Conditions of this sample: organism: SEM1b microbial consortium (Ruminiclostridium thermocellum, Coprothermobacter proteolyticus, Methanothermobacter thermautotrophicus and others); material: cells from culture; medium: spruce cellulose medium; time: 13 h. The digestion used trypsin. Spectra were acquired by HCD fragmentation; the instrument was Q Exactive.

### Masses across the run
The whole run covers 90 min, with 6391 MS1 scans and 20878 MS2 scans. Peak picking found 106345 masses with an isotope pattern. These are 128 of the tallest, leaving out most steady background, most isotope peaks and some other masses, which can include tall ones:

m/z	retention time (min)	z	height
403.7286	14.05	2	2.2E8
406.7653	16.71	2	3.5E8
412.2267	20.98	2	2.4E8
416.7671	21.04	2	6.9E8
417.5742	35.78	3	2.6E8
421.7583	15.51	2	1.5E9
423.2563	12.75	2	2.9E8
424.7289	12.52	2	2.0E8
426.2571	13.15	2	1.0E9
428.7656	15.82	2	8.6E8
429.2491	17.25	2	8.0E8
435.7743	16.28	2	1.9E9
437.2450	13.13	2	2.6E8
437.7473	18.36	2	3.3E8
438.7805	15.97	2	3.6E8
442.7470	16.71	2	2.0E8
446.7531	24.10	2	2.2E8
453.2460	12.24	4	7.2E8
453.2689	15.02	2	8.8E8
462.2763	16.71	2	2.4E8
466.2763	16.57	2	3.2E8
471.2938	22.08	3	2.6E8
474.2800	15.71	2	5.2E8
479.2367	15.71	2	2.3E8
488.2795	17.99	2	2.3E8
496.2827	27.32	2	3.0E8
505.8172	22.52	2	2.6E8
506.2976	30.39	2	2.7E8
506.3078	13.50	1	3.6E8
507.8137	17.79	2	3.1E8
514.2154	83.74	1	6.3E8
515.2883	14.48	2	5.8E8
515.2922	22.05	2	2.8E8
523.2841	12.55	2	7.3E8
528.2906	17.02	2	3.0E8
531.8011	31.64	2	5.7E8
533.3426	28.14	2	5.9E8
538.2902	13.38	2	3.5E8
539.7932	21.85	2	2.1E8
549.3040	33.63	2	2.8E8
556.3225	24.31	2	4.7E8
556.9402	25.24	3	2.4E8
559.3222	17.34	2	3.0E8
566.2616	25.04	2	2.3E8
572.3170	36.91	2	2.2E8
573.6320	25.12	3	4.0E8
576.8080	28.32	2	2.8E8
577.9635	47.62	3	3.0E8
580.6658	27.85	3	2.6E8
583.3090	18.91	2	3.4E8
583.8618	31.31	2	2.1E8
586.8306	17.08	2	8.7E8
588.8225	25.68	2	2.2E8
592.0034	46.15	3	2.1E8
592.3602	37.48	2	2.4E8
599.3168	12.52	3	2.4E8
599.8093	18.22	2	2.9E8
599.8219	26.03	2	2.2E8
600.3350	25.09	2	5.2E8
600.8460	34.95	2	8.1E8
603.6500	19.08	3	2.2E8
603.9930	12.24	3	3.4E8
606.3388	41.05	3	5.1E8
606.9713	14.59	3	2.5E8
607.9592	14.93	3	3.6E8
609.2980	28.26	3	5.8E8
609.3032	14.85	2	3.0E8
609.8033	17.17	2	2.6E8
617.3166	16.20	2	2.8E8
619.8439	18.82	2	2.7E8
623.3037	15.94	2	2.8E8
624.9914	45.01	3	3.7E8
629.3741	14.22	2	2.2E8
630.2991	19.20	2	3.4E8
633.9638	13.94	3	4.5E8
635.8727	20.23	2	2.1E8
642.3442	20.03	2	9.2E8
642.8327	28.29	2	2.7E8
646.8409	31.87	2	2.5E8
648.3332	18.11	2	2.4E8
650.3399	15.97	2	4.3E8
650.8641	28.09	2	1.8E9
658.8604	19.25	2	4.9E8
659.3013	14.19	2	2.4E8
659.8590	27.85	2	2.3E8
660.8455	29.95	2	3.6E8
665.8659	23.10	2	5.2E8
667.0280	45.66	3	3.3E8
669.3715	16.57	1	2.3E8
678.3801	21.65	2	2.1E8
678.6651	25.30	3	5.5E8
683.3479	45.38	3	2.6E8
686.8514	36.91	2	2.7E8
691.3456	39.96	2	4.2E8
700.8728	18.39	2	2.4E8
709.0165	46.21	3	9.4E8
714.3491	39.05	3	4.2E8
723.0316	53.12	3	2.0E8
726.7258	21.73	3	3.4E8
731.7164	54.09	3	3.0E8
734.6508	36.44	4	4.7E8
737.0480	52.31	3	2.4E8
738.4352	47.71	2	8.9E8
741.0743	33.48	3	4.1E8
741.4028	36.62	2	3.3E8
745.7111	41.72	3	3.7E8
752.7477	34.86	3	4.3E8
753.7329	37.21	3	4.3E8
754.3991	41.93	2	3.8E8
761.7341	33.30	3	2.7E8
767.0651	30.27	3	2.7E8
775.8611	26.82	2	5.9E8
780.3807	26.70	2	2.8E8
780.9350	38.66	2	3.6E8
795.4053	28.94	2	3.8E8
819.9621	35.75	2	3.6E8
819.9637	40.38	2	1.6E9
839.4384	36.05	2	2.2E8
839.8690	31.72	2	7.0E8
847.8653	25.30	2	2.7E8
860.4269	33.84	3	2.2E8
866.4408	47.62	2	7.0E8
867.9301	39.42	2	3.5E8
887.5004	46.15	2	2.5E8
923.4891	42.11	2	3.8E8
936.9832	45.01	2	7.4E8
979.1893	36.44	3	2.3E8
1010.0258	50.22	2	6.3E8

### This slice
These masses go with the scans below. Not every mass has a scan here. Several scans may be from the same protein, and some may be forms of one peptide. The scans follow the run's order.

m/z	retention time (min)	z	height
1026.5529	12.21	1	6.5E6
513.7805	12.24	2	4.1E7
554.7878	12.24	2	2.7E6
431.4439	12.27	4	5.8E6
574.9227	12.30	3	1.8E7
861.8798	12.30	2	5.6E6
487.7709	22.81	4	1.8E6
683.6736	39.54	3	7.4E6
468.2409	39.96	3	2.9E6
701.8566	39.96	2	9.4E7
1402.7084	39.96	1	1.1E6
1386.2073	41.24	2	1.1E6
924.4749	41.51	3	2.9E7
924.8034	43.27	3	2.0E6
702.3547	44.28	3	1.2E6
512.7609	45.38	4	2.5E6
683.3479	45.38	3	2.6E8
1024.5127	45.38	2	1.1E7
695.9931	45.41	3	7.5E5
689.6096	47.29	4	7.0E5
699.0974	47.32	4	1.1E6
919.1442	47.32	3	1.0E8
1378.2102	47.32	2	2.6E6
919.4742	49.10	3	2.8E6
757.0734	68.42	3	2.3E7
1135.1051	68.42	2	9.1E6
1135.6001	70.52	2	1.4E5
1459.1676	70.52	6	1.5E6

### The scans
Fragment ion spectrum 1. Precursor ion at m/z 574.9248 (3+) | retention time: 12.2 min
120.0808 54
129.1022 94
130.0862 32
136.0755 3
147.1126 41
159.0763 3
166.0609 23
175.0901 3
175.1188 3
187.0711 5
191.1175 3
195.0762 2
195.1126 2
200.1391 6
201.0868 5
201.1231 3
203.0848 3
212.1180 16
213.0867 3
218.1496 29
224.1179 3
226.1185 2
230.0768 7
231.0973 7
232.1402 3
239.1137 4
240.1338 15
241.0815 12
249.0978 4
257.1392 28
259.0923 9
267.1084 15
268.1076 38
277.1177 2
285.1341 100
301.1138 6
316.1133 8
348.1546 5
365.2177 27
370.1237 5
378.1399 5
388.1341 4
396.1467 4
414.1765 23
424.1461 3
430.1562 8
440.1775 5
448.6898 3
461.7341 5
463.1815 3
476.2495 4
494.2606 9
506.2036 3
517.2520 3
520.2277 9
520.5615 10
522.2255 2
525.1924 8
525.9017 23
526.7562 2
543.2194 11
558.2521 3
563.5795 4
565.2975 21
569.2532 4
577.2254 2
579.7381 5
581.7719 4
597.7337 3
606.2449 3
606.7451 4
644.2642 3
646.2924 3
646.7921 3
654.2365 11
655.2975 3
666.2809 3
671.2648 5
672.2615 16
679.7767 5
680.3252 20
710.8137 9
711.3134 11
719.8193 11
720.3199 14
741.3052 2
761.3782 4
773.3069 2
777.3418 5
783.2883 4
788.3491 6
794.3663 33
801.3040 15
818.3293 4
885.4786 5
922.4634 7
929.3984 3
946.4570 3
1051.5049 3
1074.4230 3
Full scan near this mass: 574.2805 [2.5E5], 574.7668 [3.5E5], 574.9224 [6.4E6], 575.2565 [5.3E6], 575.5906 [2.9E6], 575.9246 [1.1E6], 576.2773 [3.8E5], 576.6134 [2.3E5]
Labelled peaks:
  147.11 y1
  218.15 y2
  365.22 y3
  494.26 y4
  565.30 y5
  680.33 y6
  794.37 y7
  922.46 y8
  461.73 y8++
  1051.50 y9
  655.30 y11++
  719.82 y12++
  788.35 y13++
  525.90 y13+++
  285.13 b2
  414.18 b3
  543.22 b4
  672.26 b5
  801.30 b6
  929.40 b7
  522.23 b8++
  579.74 b9++
  679.78 b11++
  129.10 y1-H2O
  130.09 y1-NH3
  200.14 y2-H2O
  201.12 y2-NH3
  476.25 y4-H2O
  777.34 y7-NH3
  517.25 y9-H2O++
  581.77 y10-H2O++
  646.29 y11-H2O++
  710.81 y12-H2O++
  783.29 b6-H2O
  606.24 b10-H2O++
  606.75 b10-NH3++
  671.26 b11-NH3++
  257.14 a2
  644.26 a5
  773.31 a6
  569.25 prec-NH3+++
  159.08 internal DA-CO
  187.07 internal DA
  201.09 internal AE
  230.08 internal ND
  231.10 internal EE-CO
  239.11 internal HE-CO
  241.08 internal EE-H2O
  249.10 internal HE-H2O
  259.09 internal EE
  267.11 internal HE
  277.12 internal EF
  301.11 internal NDA
  316.11 internal DAE
  348.15 internal AEF
  370.12 internal EEE-H2O
  388.13 internal EEE
  430.16 internal NDAE
  463.18 internal DAEF
  525.19 internal HEEE
  120.08 F immonium
  646.79 y11-H2O++ 13C
  711.31 y12-H2O++ 13C
  720.32 y12++ 13C
Ranked matches:
1) FHEEEEKNDAEFAK (99%)
From: Phosphoglycerate kinase (pgk, B5Y8I0, Coprothermobacter proteolyticus)

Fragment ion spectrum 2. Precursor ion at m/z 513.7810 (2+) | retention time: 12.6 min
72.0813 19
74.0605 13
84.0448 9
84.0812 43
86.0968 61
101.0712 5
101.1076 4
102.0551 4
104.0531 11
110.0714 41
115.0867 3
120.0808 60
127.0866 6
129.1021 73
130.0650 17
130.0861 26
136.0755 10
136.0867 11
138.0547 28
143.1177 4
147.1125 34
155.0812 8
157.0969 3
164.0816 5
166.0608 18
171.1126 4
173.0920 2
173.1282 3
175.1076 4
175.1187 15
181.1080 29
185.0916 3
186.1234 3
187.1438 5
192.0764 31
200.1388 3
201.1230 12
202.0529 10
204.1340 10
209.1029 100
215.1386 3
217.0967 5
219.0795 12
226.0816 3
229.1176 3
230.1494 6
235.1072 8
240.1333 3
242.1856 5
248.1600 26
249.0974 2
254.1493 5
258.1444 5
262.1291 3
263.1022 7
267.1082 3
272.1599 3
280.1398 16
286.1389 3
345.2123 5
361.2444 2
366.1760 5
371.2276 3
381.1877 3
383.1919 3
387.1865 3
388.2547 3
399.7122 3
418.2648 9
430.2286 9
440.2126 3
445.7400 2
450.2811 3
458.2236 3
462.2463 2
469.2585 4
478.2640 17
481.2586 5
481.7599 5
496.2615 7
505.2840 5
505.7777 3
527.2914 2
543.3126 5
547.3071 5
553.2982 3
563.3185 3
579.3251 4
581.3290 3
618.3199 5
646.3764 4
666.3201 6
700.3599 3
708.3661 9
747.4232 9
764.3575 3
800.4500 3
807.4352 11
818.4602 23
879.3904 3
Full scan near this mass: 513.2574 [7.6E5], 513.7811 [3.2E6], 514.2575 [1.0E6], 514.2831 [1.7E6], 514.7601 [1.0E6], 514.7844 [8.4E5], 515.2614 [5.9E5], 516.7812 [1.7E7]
Labelled peaks:
  147.11 y1
  248.16 y2
  361.24 y3
  418.26 y4
  547.31 y5
  646.38 y6
  747.42 y7
  818.46 y8
  478.26 y9++
  209.10 b2
  280.14 b3
  381.19 b4
  666.32 b7
  129.10 y1-H2O
  130.09 y1-NH3
  230.15 y2-H2O
  800.45 y8-H2O
  469.26 y9-H2O++
  262.13 b3-H2O
  462.25 b5-H2O
  181.11 a2
  143.12 internal GI-CO
  155.08 internal AT-H2O
  171.11 internal GI
  173.09 internal AT
  173.13 internal TV-CO
  187.14 internal IT-CO
  201.12 internal TV
  215.14 internal IT
  229.12 internal VE
  254.15 internal ATV-H2O
  272.16 internal ATV
  286.14 internal VEG
  387.19 internal TVEG
  72.08 V immonium
  74.06 T immonium
  84.04 E-H2O immonium
  84.08 K-NH3 immonium
  86.10 L/I immonium
  101.11 K immonium
  102.06 E immonium
  110.07 H immonium
Ranked matches:
1) AHATVEGITK (99%)
From: Phosphoglycerate kinase (pgk, B5Y8I0, Coprothermobacter proteolyticus)

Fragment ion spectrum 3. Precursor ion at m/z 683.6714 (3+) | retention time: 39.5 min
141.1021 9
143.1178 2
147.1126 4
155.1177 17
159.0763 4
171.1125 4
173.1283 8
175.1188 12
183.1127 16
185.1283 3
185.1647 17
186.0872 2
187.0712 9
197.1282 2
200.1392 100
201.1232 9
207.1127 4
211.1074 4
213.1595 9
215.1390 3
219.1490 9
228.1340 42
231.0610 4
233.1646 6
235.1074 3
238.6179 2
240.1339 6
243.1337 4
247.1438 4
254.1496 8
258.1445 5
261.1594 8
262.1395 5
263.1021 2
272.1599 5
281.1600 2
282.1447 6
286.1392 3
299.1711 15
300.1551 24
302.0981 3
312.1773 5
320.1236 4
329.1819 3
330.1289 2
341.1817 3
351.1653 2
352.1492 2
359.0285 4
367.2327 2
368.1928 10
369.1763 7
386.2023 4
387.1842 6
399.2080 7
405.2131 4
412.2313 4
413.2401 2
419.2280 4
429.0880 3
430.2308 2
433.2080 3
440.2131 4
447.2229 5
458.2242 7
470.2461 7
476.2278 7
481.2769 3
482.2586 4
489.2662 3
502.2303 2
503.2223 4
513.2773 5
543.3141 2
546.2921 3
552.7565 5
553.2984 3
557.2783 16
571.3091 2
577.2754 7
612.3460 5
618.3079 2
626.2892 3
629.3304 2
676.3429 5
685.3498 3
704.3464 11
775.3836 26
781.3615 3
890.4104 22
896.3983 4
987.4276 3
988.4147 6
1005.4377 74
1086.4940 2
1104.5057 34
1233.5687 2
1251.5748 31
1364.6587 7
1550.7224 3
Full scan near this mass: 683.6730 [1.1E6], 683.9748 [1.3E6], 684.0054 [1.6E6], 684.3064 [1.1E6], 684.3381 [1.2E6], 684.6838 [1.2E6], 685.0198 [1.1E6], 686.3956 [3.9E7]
Labelled peaks:
  175.12 y1
  312.18 y2
  399.21 y3
  470.25 y4
  557.28 y5
  704.35 y6
  775.38 y7
  890.41 y8
  1005.44 y9
  503.22 y9++
  1104.51 y10
  552.76 y10++
  1251.57 y11
  626.29 y11++
  1364.66 y12
  1550.72 y14
  228.13 b2
  299.17 b3
  386.20 b4
  685.35 b7
  987.43 y9-H2O
  988.41 y9-NH3
  1086.49 y10-H2O
  1233.57 y11-H2O
  211.11 b2-NH3
  281.16 b3-H2O
  282.14 b3-NH3
  368.19 b4-H2O
  369.18 b4-NH3
  481.28 b5-H2O
  482.26 b5-NH3
  200.14 a2
  143.12 internal LG-CO
  159.08 internal AS
  171.11 internal LG
  173.13 internal SL-CO
  183.11 internal SL-H2O
  185.13 internal IA
  187.07 internal GE
  201.12 internal SL
  207.11 internal FS-CO
  215.14 internal EI-CO
  219.15 internal FV-CO
  231.06 internal N[Deamidated]D
  233.16 internal IF-CO
  235.11 internal FS
  240.13 internal SLG-H2O
  243.13 internal EI
  247.14 internal FV
  254.15 internal IAS-H2O
  258.14 internal SLG
  261.16 internal IF
  272.16 internal IAS
  300.16 internal LGE
  302.10 internal N[Deamidated]DA
  329.18 internal ASLG
  330.13 internal VN[Deamidated]D
  387.18 internal SLGE
  413.24 internal LGEI
  447.22 internal GEIF
Ranked matches:
1) NIASLGEIFVN[Deamidated]DAFSASHR (99%)
From: Phosphoglycerate kinase (pgk, B5Y8I0, Coprothermobacter proteolyticus)

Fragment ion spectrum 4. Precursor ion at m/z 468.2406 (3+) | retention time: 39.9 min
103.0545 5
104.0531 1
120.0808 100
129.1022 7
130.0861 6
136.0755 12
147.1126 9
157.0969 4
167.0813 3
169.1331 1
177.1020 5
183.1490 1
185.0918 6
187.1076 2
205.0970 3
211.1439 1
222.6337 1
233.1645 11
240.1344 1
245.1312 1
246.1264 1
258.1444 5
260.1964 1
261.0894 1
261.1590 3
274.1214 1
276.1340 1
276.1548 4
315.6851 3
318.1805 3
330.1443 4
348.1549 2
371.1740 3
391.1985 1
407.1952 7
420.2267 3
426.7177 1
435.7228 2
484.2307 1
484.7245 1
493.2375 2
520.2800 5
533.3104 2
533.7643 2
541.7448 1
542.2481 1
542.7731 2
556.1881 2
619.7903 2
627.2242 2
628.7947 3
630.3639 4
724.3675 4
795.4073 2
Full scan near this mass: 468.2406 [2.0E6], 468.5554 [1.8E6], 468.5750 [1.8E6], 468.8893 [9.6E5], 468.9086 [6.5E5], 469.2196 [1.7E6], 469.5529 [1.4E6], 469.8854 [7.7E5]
Labelled peaks:
  147.11 y1
  276.15 y2
  407.20 y3
  520.28 y4
  724.37 y6
  795.41 y7
  261.16 b2
  129.10 y1-H2O
  130.09 y1-NH3
  258.14 y2-H2O
  233.16 a2
  157.10 internal PS-CO
  167.08 internal PS-H2O
  177.10 internal GF-CO
  183.15 internal LP-CO
  185.09 internal PS
  205.10 internal GF
  211.14 internal LP
  245.13 internal LM
  261.09 internal ME
  276.13 internal AGF
  318.18 internal GFL
  330.14 internal PSY-H2O
  348.15 internal PSY
  104.05 M immonium
  120.08 F immonium
  136.08 Y immonium
Ranked matches:
1) FLPSYAGFLMEK (99%)
From: Phosphoglycerate kinase (pgk, B5Y8I0, Coprothermobacter proteolyticus)

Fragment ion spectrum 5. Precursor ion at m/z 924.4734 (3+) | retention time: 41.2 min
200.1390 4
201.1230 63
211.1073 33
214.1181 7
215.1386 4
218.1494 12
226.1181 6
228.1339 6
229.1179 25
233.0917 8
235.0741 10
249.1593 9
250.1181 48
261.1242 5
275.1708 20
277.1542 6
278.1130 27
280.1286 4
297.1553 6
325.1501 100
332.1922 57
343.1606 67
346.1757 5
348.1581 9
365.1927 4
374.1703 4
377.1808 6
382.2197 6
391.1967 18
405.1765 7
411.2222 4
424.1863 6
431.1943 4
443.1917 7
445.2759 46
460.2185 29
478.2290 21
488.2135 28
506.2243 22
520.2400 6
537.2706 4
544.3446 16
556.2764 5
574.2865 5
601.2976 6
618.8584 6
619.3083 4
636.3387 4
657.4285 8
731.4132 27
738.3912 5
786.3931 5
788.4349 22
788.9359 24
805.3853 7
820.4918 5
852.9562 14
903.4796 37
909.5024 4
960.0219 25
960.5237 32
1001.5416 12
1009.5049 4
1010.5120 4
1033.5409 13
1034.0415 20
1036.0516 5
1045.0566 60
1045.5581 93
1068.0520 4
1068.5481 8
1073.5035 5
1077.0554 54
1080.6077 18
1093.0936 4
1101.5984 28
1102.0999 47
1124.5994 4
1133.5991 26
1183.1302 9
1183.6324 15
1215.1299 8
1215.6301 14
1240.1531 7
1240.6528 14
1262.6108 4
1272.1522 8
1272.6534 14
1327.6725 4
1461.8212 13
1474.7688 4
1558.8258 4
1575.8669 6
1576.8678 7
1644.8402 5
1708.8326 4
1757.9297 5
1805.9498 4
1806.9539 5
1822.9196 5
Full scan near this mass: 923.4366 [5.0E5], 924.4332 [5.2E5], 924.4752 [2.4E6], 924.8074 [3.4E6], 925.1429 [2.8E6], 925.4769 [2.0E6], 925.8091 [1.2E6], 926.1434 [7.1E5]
Labelled peaks:
  218.15 y2
  275.17 y3
  332.19 y4
  445.28 y5
  544.34 y6
  657.43 y7
  820.49 y8
  1080.61 y10
  618.86 y11++
  1461.82 y13
  731.41 y13++
  1575.87 y14
  788.43 y14++
  852.96 y15++
  1805.95 y16
  903.48 y16++
  960.02 y17++
  1033.54 y18++
  1077.06 y19++
  1133.60 y20++
  1215.13 y21++
  1272.15 y22++
  229.12 b2
  343.16 b3
  506.22 b4
  619.31 b5
  200.14 y2-H2O
  1558.83 y14-NH3
  1001.54 y18-CH4SO++
  1045.06 y19-CH4SO++
  1068.05 y19-H2O++
  1068.55 y19-NH3++
  1101.60 y20-CH4SO++
  1124.60 y20-H2O++
  1183.13 y21-CH4SO++
  1240.15 y22-CH4SO++
  211.11 b2-H2O
  325.15 b3-H2O
  488.21 b4-H2O
  601.30 b5-H2O
  201.12 a2
  478.23 a4
  214.12 internal VN
  215.14 internal LT
  226.12 internal PQ
  228.13 internal LGG
  235.07 internal SM[Oxidation]
  249.16 internal YL-CO
  250.12 internal NY-CO
  261.12 internal M[Oxidation]L
  277.15 internal YL
  278.11 internal NY
  348.16 internal LSM[Oxidation]
  377.18 internal VNY
  382.22 internal PQR
  391.20 internal NYL
  424.19 internal PYY
  537.27 internal PYYL
  636.34 internal PYYLV
  788.94 y14++ 13C
  960.52 y17++ 13C
  1034.04 y18++ 13C
  1045.56 y19-CH4SO++ 13C
  1102.10 y20-CH4SO++ 13C
  1183.63 y21-CH4SO++ 13C
  1215.63 y21++ 13C
  1240.65 y22-CH4SO++ 13C
  1272.65 y22++ 13C
  1576.87 y14 13C
  1806.95 y16 13C
Ranked matches:
1) EVNYLSM[Oxidation]LTENPQRPYYLVLGGAK (99%)
From: Phosphoglycerate kinase (pgk, B5Y8I0, Coprothermobacter proteolyticus)

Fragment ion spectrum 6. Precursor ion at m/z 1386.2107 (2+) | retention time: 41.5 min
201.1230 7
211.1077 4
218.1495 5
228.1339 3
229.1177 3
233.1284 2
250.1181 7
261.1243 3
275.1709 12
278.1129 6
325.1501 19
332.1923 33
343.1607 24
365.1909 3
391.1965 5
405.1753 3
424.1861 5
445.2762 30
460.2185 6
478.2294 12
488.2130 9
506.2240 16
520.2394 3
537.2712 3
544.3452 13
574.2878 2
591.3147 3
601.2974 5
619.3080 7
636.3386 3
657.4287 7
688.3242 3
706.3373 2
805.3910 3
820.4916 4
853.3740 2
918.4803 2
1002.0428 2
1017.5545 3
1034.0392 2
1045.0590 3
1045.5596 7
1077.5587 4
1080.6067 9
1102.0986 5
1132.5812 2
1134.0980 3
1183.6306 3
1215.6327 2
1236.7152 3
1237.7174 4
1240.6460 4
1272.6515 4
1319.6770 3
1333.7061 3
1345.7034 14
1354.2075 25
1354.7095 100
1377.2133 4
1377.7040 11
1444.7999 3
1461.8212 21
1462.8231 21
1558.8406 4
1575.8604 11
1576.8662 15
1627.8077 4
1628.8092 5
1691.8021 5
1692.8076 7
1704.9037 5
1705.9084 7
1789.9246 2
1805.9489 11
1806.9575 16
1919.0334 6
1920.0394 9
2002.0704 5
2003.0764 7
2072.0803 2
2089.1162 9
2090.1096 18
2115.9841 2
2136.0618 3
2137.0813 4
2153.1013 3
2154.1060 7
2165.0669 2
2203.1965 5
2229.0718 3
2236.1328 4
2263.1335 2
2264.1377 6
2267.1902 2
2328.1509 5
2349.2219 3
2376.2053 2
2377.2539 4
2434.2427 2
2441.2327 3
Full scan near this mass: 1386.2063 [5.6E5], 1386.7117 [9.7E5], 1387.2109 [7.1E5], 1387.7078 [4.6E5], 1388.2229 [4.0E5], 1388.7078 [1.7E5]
Same neutral mass as scan 5, at another charge and at about the same time. Shared peaks include scan 5's y5, y6, y7, y8, y10, y13, y14 and y16.
Labelled peaks:
  218.15 y2
  275.17 y3
  332.19 y4
  445.28 y5
  544.35 y6
  657.43 y7
  820.49 y8
  1080.61 y10
  1236.72 y11
  1461.82 y13
  1575.86 y14
  1704.90 y15
  1805.95 y16
  1919.03 y17
  2153.10 y19
  229.12 b2
  343.16 b3
  506.22 b4
  619.31 b5
  706.34 b6
  853.37 b7
  1691.80 b14
  1444.80 y13-NH3
  1558.84 y14-NH3
  2002.07 y18-CH4SO
  2089.12 y19-CH4SO
  2136.06 y19-NH3
  211.11 b2-H2O
  325.15 b3-H2O
  488.21 b4-H2O
  601.30 b5-H2O
  688.32 b6-H2O
  1627.81 b14-CH4SO
  2263.13 b19-CH4SO
  2376.21 b20-CH4SO
  201.12 a2
  478.23 a4
  591.31 a5
  1354.21 prec-CH4SO++
  1377.70 prec-NH3++
  228.13 internal LGG
  250.12 internal NY-CO
  261.12 internal M[Oxidation]L
  278.11 internal NY
  391.20 internal NYL
  424.19 internal PYY
  537.27 internal PYYL
  636.34 internal PYYLV
  1237.72 y11 13C
  1462.82 y13 13C
  1576.87 y14 13C
  1628.81 b14-CH4SO 13C
  1692.81 b14 13C
  1705.91 y15 13C
  1806.96 y16 13C
  1920.04 y17 13C
  2003.08 y18-CH4SO 13C
  2090.11 y19-CH4SO 13C
  2137.08 y19-NH3 13C
  2154.11 y19 13C
Ranked matches:
1) EVNYLSM[Oxidation]LTENPQRPYYLVLGGAK (99%)
From: Phosphoglycerate kinase (pgk, B5Y8I0, Coprothermobacter proteolyticus)

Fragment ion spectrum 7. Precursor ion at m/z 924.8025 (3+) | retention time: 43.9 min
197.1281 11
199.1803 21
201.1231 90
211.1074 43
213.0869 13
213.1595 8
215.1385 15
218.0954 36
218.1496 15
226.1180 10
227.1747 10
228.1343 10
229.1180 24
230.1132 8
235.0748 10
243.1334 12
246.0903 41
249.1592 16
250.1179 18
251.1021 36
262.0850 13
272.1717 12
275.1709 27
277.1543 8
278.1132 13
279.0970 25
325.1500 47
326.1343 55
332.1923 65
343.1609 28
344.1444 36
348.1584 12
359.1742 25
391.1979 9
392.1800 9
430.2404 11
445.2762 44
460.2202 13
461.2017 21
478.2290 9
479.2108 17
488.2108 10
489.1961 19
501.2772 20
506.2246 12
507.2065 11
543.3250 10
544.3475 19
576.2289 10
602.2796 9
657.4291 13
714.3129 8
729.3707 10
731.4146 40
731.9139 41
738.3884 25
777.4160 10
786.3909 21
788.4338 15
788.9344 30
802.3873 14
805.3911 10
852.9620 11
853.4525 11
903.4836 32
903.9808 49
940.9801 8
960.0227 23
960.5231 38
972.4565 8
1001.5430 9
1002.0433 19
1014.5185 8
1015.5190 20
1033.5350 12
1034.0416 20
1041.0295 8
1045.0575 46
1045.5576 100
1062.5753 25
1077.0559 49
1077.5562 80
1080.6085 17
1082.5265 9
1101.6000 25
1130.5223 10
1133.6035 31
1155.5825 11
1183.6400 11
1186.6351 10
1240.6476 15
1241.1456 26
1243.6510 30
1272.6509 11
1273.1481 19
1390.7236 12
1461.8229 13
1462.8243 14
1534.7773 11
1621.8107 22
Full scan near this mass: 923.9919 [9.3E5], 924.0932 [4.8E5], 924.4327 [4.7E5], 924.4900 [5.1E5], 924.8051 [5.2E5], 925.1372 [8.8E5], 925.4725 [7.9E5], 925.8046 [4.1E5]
Against scan 6, the neutral mass is about 0.98 Da heavier. Recurring here: that scan's y2, y3, y4, y5, y6, y7, y10 and y13. Moved by the same mass: scan 6's b3 to 344.14, b4 to 507.21.
Labelled peaks:
  218.15 y2
  275.17 y3
  332.19 y4
  445.28 y5
  544.35 y6
  657.43 y7
  1080.61 y10
  1461.82 y13
  731.41 y13++
  788.43 y14++
  852.96 y15++
  903.48 y16++
  960.02 y17++
  1033.54 y18++
  1077.06 y19++
  1133.60 y20++
  1272.65 y22++
  229.12 b2
  344.14 b3
  507.21 b4
  1001.54 y18-CH4SO++
  1045.06 y19-CH4SO++
  1101.60 y20-CH4SO++
  1240.65 y22-CH4SO++
  211.11 b2-H2O
  326.13 b3-H2O
  489.20 b4-H2O
  602.28 b5-H2O
  201.12 a2
  479.21 a4
  228.13 internal LGG
  348.16 internal LSM[Oxidation]
  392.18 internal N[Deamidated]YL
  731.91 y13++ 13C
  903.98 y16++ 13C
  960.52 y17++ 13C
  1002.04 y18-CH4SO++ 13C
  1034.04 y18++ 13C
  1045.56 y19-CH4SO++ 13C
  1077.56 y19++ 13C
  1241.15 y22-CH4SO++ 13C
  1273.15 y22++ 13C
  1462.82 y13 13C
Ranked matches:
1) EVN[Deamidated]YLSM[Oxidation]LTENPQRPYYLVLGGAK (60%)
2) EVNYLSM[Oxidation]LTEN[Deamidated]PQRPYYLVLGGAK (25%)
3) EVNYLSM[Oxidation]LTENPQ[Deamidated]RPYYLVLGGAK (5%)
From: Phosphoglycerate kinase (pgk, B5Y8I0, Coprothermobacter proteolyticus)

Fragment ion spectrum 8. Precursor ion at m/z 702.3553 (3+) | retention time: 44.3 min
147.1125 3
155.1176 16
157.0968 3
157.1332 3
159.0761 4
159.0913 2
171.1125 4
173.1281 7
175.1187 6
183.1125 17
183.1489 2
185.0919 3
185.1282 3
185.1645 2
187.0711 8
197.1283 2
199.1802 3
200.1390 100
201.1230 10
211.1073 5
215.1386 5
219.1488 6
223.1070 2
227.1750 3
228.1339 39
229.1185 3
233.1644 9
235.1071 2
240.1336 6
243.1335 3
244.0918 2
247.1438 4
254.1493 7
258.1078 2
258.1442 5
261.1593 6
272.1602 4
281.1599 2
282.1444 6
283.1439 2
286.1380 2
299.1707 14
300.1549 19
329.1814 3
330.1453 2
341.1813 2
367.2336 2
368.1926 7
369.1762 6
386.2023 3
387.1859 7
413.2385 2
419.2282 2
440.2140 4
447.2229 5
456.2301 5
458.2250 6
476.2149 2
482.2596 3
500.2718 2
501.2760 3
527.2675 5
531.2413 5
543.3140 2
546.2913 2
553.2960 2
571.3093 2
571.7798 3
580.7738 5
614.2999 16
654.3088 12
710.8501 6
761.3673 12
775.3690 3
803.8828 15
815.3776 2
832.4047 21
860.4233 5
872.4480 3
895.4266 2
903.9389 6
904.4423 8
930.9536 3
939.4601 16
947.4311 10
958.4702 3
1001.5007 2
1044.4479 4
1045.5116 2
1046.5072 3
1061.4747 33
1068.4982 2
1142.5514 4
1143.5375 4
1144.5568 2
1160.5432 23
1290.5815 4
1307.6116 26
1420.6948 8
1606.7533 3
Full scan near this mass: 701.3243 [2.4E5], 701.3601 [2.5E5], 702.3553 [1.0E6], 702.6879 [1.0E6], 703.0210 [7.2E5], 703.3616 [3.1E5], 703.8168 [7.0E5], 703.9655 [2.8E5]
Relative to scan 3, this peptide measures about 56.05 Da heavier. Recurring here: scan 3's b2, b3, b4 and y1. Moved by the same mass, divided by the ion's charge: scan 3's y9 to 1061.47, y9++ to 531.24, y10 to 1160.54, y10++ to 580.77, y11 to 1307.61.
Labelled peaks:
  175.12 y1
  456.23 y3
  527.27 y4
  614.30 y5
  761.37 y6
  832.40 y7
  947.43 y8
  1061.47 y9
  531.24 y9++
  1160.54 y10
  580.77 y10++
  1307.61 y11
  654.31 y11++
  1420.69 y12
  710.85 y12++
  775.37 y13++
  1606.75 y14
  803.88 y14++
  860.42 y15++
  903.94 y16++
  939.46 y17++
  228.13 b2
  299.17 b3
  386.20 b4
  815.38 y7-NH3
  1044.45 y9-NH3
  1290.58 y11-NH3
  895.43 y16-NH3++
  930.95 y17-NH3++
  211.11 b2-NH3
  281.16 b3-H2O
  282.14 b3-NH3
  368.19 b4-H2O
  369.18 b4-NH3
  482.26 b5-NH3
  200.14 a2
  157.13 internal IA-CO
  159.08 internal AS
  171.11 internal LG
  173.13 internal SL-CO
  183.11 internal SL-H2O
  185.13 internal IA
  187.07 internal GE
  201.12 internal SL
  215.14 internal EI-CO
  219.15 internal FV-CO
  233.16 internal IF-CO
  235.11 internal FS
  240.13 internal SLG-H2O
  243.13 internal EI
  247.14 internal FV
  254.15 internal IAS-H2O
  258.14 internal SLG
  261.16 internal IF
  272.16 internal IAS
  300.15 internal LGE
  329.18 internal ASLG
  387.19 internal SLGE
  413.24 internal LGEI
  447.22 internal GEIF
  476.21 internal FVND
  904.44 y16++ 13C
Ranked matches:
1) NIASLGEIFVNDAFSASH[Carbamidomethyl]R (75%)
2) another sequence or form (25%)
From: Phosphoglycerate kinase (pgk, B5Y8I0, Coprothermobacter proteolyticus), if the peptide is right

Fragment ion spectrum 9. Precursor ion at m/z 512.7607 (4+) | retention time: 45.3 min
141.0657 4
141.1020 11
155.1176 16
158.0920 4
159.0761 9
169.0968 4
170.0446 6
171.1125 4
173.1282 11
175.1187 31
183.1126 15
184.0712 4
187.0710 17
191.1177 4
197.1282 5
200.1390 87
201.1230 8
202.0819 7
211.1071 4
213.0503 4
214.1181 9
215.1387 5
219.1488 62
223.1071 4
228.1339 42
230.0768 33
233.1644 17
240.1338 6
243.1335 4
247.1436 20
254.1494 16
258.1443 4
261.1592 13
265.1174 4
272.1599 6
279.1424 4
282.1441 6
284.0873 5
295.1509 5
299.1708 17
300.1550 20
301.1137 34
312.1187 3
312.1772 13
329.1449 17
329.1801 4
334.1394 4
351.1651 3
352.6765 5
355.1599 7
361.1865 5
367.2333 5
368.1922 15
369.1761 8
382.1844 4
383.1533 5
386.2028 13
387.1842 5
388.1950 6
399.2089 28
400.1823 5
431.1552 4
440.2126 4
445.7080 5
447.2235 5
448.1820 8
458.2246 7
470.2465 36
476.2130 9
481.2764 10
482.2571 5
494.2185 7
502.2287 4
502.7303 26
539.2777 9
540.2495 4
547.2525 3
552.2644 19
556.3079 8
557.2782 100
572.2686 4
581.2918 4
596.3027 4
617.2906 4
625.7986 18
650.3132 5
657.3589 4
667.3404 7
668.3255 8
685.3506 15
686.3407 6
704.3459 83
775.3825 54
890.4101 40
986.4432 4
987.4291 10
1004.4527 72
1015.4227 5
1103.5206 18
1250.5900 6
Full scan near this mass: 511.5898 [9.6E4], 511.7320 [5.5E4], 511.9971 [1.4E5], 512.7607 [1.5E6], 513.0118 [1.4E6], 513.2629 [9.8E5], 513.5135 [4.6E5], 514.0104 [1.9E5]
Against scan 3, this peptide measures about 0.98 Da lighter. Shared peaks include that scan's y1, y2, y3, y4, y5, y6, y7 and y8. Moved by the same mass, divided by the ion's charge: scan 3's y9 to 1004.45, y9++ to 502.73, y10 to 1103.52, y10++ to 552.26, y11 to 1250.59.
Labelled peaks:
  175.12 y1
  312.18 y2
  399.21 y3
  470.25 y4
  557.28 y5
  279.14 y5++
  704.35 y6
  352.68 y6++
  775.38 y7
  388.20 y7++
  890.41 y8
  445.71 y8++
  1004.45 y9
  502.73 y9++
  1103.52 y10
  552.26 y10++
  1250.59 y11
  625.80 y11++
  228.13 b2
  299.17 b3
  386.20 b4
  556.31 b6
  685.35 b7
  158.09 y1-NH3
  295.15 y2-NH3
  382.18 y3-NH3
  540.25 y5-NH3
  686.34 y6-H2O
  986.44 y9-H2O
  987.43 y9-NH3
  494.22 y9-NH3++
  617.29 y11-NH3++
  211.11 b2-NH3
  282.14 b3-NH3
  368.19 b4-H2O
  369.18 b4-NH3
  481.28 b5-H2O
  482.26 b5-NH3
  539.28 b6-NH3
  667.34 b7-H2O
  668.33 b7-NH3
  200.14 a2
  657.36 a7
  141.07 internal AS-H2O
  159.08 internal AS
  171.11 internal LG
  173.13 internal SL-CO
  183.11 internal SL-H2O
  187.07 internal GE
  201.12 internal SL
  202.08 internal ND-CO
  214.12 internal VN
  215.14 internal EI-CO
  219.15 internal FV-CO
  230.08 internal ND
  233.16 internal IF-CO
  240.13 internal SLG-H2O
  243.13 internal EI
  247.14 internal FV
  254.15 internal IAS-H2O
  258.14 internal SLG
  261.16 internal IF
  272.16 internal IAS
  300.16 internal LGE
  301.11 internal NDA
  329.14 internal VND
  329.18 internal ASLG
  334.14 internal DAF
  361.19 internal FVN
  387.18 internal SLGE
  400.18 internal VNDA
  447.22 internal GEIF
  448.18 internal NDAF
  476.21 internal FVND
Ranked matches:
1) NIASLGEIFVNDAFSASHR (99%)
From: Phosphoglycerate kinase (pgk, B5Y8I0, Coprothermobacter proteolyticus)

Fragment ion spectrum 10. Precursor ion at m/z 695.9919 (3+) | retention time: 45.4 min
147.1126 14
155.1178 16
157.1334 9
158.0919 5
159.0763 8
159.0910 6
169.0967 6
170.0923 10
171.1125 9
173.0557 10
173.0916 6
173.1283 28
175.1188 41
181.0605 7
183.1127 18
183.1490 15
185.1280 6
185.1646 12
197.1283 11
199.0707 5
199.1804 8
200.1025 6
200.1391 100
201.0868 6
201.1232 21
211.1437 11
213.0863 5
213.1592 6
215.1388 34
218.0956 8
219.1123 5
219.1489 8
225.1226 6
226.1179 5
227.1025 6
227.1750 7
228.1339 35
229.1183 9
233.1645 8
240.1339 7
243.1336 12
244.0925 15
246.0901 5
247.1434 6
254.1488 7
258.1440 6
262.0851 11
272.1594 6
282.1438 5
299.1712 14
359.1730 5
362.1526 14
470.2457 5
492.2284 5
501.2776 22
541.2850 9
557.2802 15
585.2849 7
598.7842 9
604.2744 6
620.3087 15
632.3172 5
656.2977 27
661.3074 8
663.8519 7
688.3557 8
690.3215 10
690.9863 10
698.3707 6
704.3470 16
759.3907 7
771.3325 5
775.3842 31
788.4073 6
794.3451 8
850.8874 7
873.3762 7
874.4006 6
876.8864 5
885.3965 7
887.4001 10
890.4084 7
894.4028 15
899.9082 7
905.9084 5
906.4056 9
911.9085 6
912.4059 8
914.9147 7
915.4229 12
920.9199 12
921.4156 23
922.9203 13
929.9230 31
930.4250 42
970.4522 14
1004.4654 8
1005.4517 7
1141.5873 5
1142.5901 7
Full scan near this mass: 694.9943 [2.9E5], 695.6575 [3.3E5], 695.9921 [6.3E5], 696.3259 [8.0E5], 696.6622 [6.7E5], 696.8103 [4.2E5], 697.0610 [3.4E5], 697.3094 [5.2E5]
Against scan 9, this peptide measures about 37.94 Da heavier. Recurring here: scan 9's b2, b3, y1, y4, y5, y6, y7 and y8.
Labelled peaks:
  175.12 y1
  470.25 y4
  557.28 y5
  704.35 y6
  775.38 y7
  890.41 y8
  794.35 y14++
  850.89 y15++
  894.40 y16++
  929.92 y17++
  228.13 b2
  299.17 b3
  158.09 y1-NH3
  873.38 y8-NH3
  885.40 y16-H2O++
  920.92 y17-H2O++
  921.42 y17-NH3++
  282.14 b3-NH3
  200.14 a2
  690.32 prec-NH3+++
  240.13 internal SLG-H2O
  254.15 internal IAS-H2O
  258.14 internal SLG
  272.16 internal IAS
  930.43 y17++ 13C
Ranked matches:
1) NIASLGEIFVNDAFSASHR + a calcium ion in place of two protons (+37.947 Da) (site open) (90%)
From: Phosphoglycerate kinase (pgk, B5Y8I0, Coprothermobacter proteolyticus)

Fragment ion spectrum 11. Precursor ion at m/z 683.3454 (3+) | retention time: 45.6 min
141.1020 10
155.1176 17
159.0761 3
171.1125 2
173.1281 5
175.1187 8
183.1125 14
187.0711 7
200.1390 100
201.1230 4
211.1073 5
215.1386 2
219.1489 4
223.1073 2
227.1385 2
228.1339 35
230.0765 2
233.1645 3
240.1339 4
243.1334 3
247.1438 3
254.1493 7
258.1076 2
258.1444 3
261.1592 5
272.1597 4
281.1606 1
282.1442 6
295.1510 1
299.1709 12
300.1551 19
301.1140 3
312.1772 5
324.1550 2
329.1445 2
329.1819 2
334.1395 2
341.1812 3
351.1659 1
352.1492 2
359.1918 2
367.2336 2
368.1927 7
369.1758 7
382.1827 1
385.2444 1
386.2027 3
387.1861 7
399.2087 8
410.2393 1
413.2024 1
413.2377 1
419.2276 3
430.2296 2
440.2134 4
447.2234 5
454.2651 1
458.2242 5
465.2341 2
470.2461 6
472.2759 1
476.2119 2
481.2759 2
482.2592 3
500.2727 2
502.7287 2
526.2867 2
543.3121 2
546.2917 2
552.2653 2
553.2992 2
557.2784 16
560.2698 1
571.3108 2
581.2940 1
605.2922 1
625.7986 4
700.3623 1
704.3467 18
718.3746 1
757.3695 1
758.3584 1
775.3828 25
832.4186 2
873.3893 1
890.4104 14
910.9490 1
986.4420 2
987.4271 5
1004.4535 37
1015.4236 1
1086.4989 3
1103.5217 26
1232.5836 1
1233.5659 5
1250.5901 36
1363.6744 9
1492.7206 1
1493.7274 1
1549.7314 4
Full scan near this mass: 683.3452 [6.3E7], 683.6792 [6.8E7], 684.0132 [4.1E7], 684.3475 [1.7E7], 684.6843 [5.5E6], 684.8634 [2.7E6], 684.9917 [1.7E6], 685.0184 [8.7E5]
The same neutral mass as scan 9, at another charge and at about the same time. The peaks in common include that scan's y7, y8, y9, y9++, y10, y10++, y11 and y11++.
Labelled peaks:
  175.12 y1
  312.18 y2
  399.21 y3
  470.25 y4
  557.28 y5
  704.35 y6
  775.38 y7
  890.41 y8
  1004.45 y9
  502.73 y9++
  1103.52 y10
  552.27 y10++
  1250.59 y11
  625.80 y11++
  1363.67 y12
  1492.72 y13
  1549.73 y14
  910.95 y17++
  228.13 b2
  299.17 b3
  386.20 b4
  295.15 y2-NH3
  382.18 y3-NH3
  757.37 y7-H2O
  758.36 y7-NH3
  873.39 y8-NH3
  986.44 y9-H2O
  987.43 y9-NH3
  1086.50 y10-NH3
  1232.58 y11-H2O
  1233.57 y11-NH3
  211.11 b2-NH3
  281.16 b3-H2O
  282.14 b3-NH3
  368.19 b4-H2O
  369.18 b4-NH3
  481.28 b5-H2O
  482.26 b5-NH3
  200.14 a2
  159.08 internal AS
  171.11 internal LG
  173.13 internal SL-CO
  183.11 internal SL-H2O
  187.07 internal GE
  201.12 internal SL
  215.14 internal EI-CO
  219.15 internal FV-CO
  230.08 internal ND
  233.16 internal IF-CO
  240.13 internal SLG-H2O
  243.13 internal EI
  247.14 internal FV
  254.15 internal IAS-H2O
  258.14 internal SLG
  261.16 internal IF
  272.16 internal IAS
  300.16 internal LGE
  301.11 internal NDA
  329.14 internal VND
  329.18 internal ASLG
  334.14 internal DAF
  385.24 internal IASL
  387.19 internal SLGE
  413.24 internal LGEI
  447.22 internal GEIF
  476.21 internal FVND
  1493.73 y13 13C
Ranked matches:
1) NIASLGEIFVNDAFSASHR (99%)
From: Phosphoglycerate kinase (pgk, B5Y8I0, Coprothermobacter proteolyticus)

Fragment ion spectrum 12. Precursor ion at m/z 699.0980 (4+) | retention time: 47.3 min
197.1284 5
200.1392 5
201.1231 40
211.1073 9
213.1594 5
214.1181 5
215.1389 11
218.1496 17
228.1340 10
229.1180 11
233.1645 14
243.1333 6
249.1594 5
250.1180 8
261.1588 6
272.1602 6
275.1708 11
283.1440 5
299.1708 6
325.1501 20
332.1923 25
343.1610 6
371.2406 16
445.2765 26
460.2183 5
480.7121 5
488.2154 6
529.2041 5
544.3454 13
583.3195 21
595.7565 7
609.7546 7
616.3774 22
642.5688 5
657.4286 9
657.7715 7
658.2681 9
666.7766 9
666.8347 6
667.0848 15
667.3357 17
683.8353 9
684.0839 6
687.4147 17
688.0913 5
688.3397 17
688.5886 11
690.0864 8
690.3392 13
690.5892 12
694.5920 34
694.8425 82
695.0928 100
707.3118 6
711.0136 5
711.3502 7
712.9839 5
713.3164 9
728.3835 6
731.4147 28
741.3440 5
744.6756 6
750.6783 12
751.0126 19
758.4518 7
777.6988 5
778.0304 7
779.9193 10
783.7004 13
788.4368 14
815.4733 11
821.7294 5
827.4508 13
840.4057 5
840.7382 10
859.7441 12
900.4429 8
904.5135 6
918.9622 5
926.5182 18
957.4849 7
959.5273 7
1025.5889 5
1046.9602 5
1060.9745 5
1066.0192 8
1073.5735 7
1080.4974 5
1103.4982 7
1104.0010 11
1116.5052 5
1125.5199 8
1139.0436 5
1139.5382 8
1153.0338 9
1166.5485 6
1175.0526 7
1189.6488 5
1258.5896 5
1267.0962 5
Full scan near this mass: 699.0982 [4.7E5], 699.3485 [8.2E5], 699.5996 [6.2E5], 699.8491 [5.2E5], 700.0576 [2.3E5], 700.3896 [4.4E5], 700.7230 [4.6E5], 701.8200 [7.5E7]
Labelled peaks:
  218.15 y2
  275.17 y3
  332.19 y4
  445.28 y5
  544.35 y6
  657.43 y7
  731.41 y13++
  788.44 y14++
  666.83 y23++++
  229.12 b2
  343.16 b3
  1125.52 b18++
  1175.05 b19++
  200.14 y2-H2O
  779.92 y14-NH3++
  211.11 b2-H2O
  325.15 b3-H2O
  488.22 b4-H2O
  1116.51 b18-H2O++
  1166.55 b19-NH3++
  201.12 a2
  694.59 prec-H2O++++
  694.84 prec-NH3++++
  228.13 internal LGG
  299.17 internal LGGA
  667.08 y23++++ 13C
  667.34 y23++++ 13C2
  695.09 prec-NH3++++ 13C
Ranked matches:
1) EVNYLSMLTENPQRPYYLVLGGAK + a potassium ion in place of a proton (+37.956 Da) (site open) (40%)
2) another sequence or form (60%)
From: Phosphoglycerate kinase (pgk, B5Y8I0, Coprothermobacter proteolyticus), if the peptide is right

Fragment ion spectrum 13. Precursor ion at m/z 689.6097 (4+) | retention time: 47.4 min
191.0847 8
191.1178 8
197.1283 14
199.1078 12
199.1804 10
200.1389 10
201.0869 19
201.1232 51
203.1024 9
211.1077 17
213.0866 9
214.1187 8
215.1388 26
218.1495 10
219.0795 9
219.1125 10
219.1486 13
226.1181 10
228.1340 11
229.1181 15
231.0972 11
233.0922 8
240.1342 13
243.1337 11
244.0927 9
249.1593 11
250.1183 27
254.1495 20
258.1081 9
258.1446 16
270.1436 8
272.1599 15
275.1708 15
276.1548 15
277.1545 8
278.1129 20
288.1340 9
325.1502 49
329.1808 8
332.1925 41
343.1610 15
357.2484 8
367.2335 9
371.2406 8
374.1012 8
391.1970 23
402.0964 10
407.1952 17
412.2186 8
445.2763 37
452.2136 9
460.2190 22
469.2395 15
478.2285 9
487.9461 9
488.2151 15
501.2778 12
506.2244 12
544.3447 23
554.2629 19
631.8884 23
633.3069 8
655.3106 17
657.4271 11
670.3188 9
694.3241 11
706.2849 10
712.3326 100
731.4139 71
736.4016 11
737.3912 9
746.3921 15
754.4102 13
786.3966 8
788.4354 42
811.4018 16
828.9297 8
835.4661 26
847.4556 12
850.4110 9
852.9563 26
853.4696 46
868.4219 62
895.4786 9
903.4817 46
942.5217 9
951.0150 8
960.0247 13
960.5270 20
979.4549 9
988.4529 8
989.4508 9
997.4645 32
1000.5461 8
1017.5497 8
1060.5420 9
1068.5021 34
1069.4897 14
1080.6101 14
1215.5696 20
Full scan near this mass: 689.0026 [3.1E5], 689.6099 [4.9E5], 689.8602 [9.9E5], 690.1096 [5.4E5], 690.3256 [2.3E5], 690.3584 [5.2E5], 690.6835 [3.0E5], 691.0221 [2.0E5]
Against scan 5, the neutral mass is about 15.99 Da lighter. The peaks in common include scan 5's y6, y7, y10, y13++, y14++, y15++, y16++ and y17++.
Labelled peaks:
  218.15 y2
  275.17 y3
  332.19 y4
  445.28 y5
  544.34 y6
  657.43 y7
  1080.61 y10
  731.41 y13++
  487.95 y13+++
  788.44 y14++
  852.96 y15++
  903.48 y16++
  960.02 y17++
  229.12 b2
  343.16 b3
  506.22 b4
  200.14 y2-H2O
  258.14 y3-NH3
  951.02 y17-H2O++
  1060.54 y19-NH3++
  211.11 b2-H2O
  325.15 b3-H2O
  488.22 b4-H2O
  201.12 a2
  478.23 a4
  228.13 internal LGG
  391.20 internal NYL
  960.53 y17++ 13C
Ranked matches:
1) EVNYLSMLTENPQRPYYLVLGGAK (99%)
From: Phosphoglycerate kinase (pgk, B5Y8I0, Coprothermobacter proteolyticus)

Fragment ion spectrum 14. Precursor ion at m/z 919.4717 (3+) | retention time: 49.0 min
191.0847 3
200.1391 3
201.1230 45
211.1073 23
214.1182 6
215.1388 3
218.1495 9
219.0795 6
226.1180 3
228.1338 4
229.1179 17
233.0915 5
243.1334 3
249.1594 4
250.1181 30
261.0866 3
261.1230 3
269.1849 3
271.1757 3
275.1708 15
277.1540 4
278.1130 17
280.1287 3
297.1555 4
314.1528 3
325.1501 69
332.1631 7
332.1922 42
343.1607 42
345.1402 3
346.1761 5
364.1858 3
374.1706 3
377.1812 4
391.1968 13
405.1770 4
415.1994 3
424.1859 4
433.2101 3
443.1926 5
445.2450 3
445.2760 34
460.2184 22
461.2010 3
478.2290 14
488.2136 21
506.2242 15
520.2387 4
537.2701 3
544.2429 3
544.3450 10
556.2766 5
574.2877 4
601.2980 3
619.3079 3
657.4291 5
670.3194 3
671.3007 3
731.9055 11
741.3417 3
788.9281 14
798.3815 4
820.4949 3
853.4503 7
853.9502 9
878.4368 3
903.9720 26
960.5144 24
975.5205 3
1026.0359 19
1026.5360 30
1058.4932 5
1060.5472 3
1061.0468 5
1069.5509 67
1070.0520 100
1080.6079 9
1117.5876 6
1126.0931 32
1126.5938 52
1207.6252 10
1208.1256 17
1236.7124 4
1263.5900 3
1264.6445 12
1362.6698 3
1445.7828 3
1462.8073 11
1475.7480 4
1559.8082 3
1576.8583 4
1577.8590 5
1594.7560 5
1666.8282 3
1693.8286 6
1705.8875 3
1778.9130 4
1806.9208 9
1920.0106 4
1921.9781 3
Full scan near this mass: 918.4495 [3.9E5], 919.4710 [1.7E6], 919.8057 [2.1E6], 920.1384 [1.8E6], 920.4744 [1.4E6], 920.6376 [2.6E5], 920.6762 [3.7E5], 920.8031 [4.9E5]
Relative to scan 13, this peptide measures about 0.98 Da heavier. Shared peaks include that scan's b4, y2, y3, y4, y5, y6, y7 and y10. Shifted by that mass, divided by the ion's charge: that scan's y13++ to 731.91, y14++ to 788.93, y15++ to 853.45, y16++ to 903.97, y17++ to 960.51.
Labelled peaks:
  218.15 y2
  275.17 y3
  332.19 y4
  445.28 y5
  544.35 y6
  657.43 y7
  820.49 y8
  1080.61 y10
  1236.71 y11
  1462.81 y13
  731.91 y13++
  1576.86 y14
  788.93 y14++
  1705.89 y15
  853.45 y15++
  903.97 y16++
  1920.01 y17
  960.51 y17++
  1026.04 y18++
  1069.55 y19++
  1126.09 y20++
  1207.63 y21++
  1264.64 y22++
  229.12 b2
  343.16 b3
  506.22 b4
  619.31 b5
  200.14 y2-H2O
  1445.78 y13-NH3
  1559.81 y14-NH3
  1060.55 y19-H2O++
  1061.05 y19-NH3++
  1117.59 y20-NH3++
  211.11 b2-H2O
  325.15 b3-H2O
  488.21 b4-H2O
  601.30 b5-H2O
  201.12 a2
  478.23 a4
  191.08 internal SM-CO
  214.12 internal VN
  215.14 internal LT
  219.08 internal SM
  228.13 internal LGG
  249.16 internal YL-CO
  250.12 internal NY-CO
  261.12 internal PY
  277.15 internal YL
  278.11 internal NY
  314.15 internal LSM-H2O
  332.16 internal LSM
  345.14 internal TEN
  346.18 internal YLS-H2O
  364.19 internal YLS
  377.18 internal VNY
  391.20 internal NYL
  424.19 internal PYY
  433.21 internal SMLT
  445.25 internal LSML
  537.27 internal PYYL
  853.95 y15++ 13C
  1026.54 y18++ 13C
  1070.05 y19++ 13C
  1126.59 y20++ 13C
  1208.13 y21++ 13C
  1577.86 y14 13C
Ranked matches:
1) EVNYLSMLTENPQ[Deamidated]RPYYLVLGGAK (95%)
From: Phosphoglycerate kinase (pgk, B5Y8I0, Coprothermobacter proteolyticus)

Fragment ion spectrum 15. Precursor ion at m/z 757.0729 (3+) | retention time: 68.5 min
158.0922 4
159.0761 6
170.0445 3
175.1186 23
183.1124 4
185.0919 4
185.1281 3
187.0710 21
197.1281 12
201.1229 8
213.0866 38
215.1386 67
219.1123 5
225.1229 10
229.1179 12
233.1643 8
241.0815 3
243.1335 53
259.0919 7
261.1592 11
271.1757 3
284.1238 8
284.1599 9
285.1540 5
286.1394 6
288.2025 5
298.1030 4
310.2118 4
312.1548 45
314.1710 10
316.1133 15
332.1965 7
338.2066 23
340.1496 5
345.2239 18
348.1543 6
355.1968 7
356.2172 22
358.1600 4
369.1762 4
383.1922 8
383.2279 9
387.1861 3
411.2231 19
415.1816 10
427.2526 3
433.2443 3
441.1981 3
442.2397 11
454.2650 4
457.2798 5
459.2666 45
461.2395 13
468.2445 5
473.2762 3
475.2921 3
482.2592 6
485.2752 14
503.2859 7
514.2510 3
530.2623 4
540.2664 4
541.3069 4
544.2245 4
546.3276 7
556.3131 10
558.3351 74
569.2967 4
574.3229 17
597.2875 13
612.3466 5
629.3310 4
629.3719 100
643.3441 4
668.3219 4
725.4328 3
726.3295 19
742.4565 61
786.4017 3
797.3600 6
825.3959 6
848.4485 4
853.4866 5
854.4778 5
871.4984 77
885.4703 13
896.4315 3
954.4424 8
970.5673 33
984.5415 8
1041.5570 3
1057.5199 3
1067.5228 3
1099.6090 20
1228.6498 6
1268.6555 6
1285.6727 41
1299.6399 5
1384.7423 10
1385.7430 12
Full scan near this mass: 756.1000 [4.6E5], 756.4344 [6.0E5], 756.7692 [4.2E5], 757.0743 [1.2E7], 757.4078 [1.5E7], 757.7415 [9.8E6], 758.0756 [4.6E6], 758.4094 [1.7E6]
Labelled peaks:
  175.12 y1
  288.20 y2
  345.22 y3
  459.27 y4
  558.34 y5
  629.37 y6
  742.46 y7
  871.50 y8
  970.57 y9
  1099.61 y10
  1228.65 y11
  1285.67 y12
  643.34 y12++
  1384.74 y13
  848.45 y16++
  243.13 b2
  356.22 b3
  503.29 b4
  574.32 b5
  786.40 b7
  885.47 b8
  984.54 b9
  1041.56 b10
  1299.64 b12
  158.09 y1-NH3
  271.18 y2-NH3
  442.24 y4-NH3
  541.31 y5-NH3
  612.35 y6-NH3
  725.43 y7-NH3
  853.49 y8-H2O
  854.48 y8-NH3
  1268.66 y12-NH3
  225.12 b2-H2O
  338.21 b3-H2O
  485.28 b4-H2O
  556.31 b5-H2O
  215.14 a2
  475.29 a4
  546.33 a5
  159.08 internal GE-CO
  185.09 internal PD-CO
  185.13 internal LA
  187.07 internal GE
  201.12 internal EV-CO
  213.09 internal PD
  219.11 internal FA
  229.12 internal EV
  233.16 internal LF-CO
  241.08 internal EE-H2O
  259.09 internal EE
  261.16 internal LF
  284.12 internal APD
  285.15 internal AVN
  286.14 internal VGE
  298.10 internal GEE-H2O
  312.15 internal PDV
  314.17 internal DVV
  316.11 internal GEE
  332.20 internal LFA
  340.15 internal EEV-H2O
  358.16 internal EEV
  383.19 internal APDV
  411.22 internal PDVV
  415.18 internal VGEE
  468.24 internal PDVVG
  597.29 internal PDVVGE
  1385.74 y13 13C
Ranked matches:
1) EILFAPDVVGEEVELAVNGLR (99%)
From: Phosphoglycerate kinase (pgk, B5Y8I0, Coprothermobacter proteolyticus)

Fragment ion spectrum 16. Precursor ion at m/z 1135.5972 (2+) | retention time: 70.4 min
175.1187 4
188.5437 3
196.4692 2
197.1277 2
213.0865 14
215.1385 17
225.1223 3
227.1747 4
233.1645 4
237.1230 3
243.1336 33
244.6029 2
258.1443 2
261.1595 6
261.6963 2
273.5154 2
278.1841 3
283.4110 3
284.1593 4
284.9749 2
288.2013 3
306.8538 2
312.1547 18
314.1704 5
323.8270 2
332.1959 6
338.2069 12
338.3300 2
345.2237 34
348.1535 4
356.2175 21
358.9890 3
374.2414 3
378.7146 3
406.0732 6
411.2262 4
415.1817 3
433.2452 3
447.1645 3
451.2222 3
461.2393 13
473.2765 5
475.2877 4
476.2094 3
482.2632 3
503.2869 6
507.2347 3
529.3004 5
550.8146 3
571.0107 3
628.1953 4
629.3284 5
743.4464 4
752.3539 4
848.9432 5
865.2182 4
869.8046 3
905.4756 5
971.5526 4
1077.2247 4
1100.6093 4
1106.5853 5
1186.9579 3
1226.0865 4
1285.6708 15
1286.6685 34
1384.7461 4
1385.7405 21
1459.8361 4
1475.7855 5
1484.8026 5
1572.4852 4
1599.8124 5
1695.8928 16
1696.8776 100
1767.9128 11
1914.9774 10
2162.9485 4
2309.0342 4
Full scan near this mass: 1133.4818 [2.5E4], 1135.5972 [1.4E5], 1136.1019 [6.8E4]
Compared with scan 15, this peptide measures about 0.98 Da heavier. The peaks in common include scan 15's b2, b3, b4, y1, y2 and y3. Shifted by that mass: scan 15's y7 to 743.45, y9 to 971.55, y10 to 1100.61, y12 to 1286.67, y13 to 1385.74.
Labelled peaks:
  175.12 y1
  288.20 y2
  345.22 y3
  743.45 y7
  971.55 y9
  1100.61 y10
  1286.67 y12
  1385.74 y13
  1484.80 y14
  1599.81 y15
  1696.88 y16
  848.94 y16++
  1767.91 y17
  1914.98 y18
  243.13 b2
  356.22 b3
  503.29 b4
  225.12 b2-H2O
  338.21 b3-H2O
  215.14 a2
  213.09 internal PD
  227.17 internal IL
  233.16 internal LF-CO
  261.16 internal LF
  312.15 internal PDV
  314.17 internal DVV
  332.20 internal LFA
  374.24 internal ILF
  411.23 internal PDVV
  415.18 internal VGEE
Ranked matches:
1) EILFAPDVVGEEVELAVN[Deamidated]GLR (95%)
From: Phosphoglycerate kinase (pgk, B5Y8I0, Coprothermobacter proteolyticus)

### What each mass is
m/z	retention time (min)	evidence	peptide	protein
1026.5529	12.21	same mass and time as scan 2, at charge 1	AHATVEGITK	pgk
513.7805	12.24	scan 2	AHATVEGITK	pgk
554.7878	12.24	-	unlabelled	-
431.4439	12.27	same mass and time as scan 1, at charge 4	FHEEEEKNDAEFAK	pgk
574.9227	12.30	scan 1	FHEEEEKNDAEFAK	pgk
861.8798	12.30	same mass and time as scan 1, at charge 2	FHEEEEKNDAEFAK	pgk
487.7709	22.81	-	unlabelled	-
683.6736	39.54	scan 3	NIASLGEIFVN[Deamidated]DAFSASHR	pgk
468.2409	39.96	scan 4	FLPSYAGFLMEK	pgk
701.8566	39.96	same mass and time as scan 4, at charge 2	FLPSYAGFLMEK	pgk
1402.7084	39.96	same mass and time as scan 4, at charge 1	FLPSYAGFLMEK	pgk
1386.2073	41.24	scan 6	EVNYLSM[Oxidation]LTENPQRPYYLVLGGAK	pgk
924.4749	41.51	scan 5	EVNYLSM[Oxidation]LTENPQRPYYLVLGGAK	pgk
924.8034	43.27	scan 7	EVN[Deamidated]YLSM[Oxidation]LTENPQRPYYLVLGGAK (site uncertain)	pgk
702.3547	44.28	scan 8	NIASLGEIFVNDAFSASH[Carbamidomethyl]R (uncertain)	pgk, if the peptide is right
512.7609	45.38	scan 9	NIASLGEIFVNDAFSASHR	pgk
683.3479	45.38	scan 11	NIASLGEIFVNDAFSASHR	pgk
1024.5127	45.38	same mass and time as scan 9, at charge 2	NIASLGEIFVNDAFSASHR	pgk
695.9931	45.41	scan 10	NIASLGEIFVNDAFSASHR, carrying a calcium ion in place of two protons (+37.947 Da) at an undetermined site	pgk
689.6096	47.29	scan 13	EVNYLSMLTENPQRPYYLVLGGAK	pgk
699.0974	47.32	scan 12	EVNYLSMLTENPQRPYYLVLGGAK with a potassium ion in place of a proton (+37.956 Da); the site is not settled (only a guess)	pgk, if the peptide is right
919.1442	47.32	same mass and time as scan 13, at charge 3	EVNYLSMLTENPQRPYYLVLGGAK	pgk
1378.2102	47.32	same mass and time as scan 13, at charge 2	EVNYLSMLTENPQRPYYLVLGGAK	pgk
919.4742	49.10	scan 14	EVNYLSMLTENPQ[Deamidated]RPYYLVLGGAK	pgk
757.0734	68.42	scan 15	EILFAPDVVGEEVELAVNGLR	pgk
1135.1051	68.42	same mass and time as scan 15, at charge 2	EILFAPDVVGEEVELAVNGLR	pgk
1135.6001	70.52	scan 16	EILFAPDVVGEEVELAVN[Deamidated]GLR	pgk
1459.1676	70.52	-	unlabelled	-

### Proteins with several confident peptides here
- Scans 1, 2, 3, 4, 5, 6, 7, 9, 10, 11, 13, 14, 15 and 16: 6 peptides of Phosphoglycerate kinase (pgk, B5Y8I0, Coprothermobacter proteolyticus). These scans cover residues 88-108 and 120-198 of its 393 residues. Scans 8 and 12 may belong here too.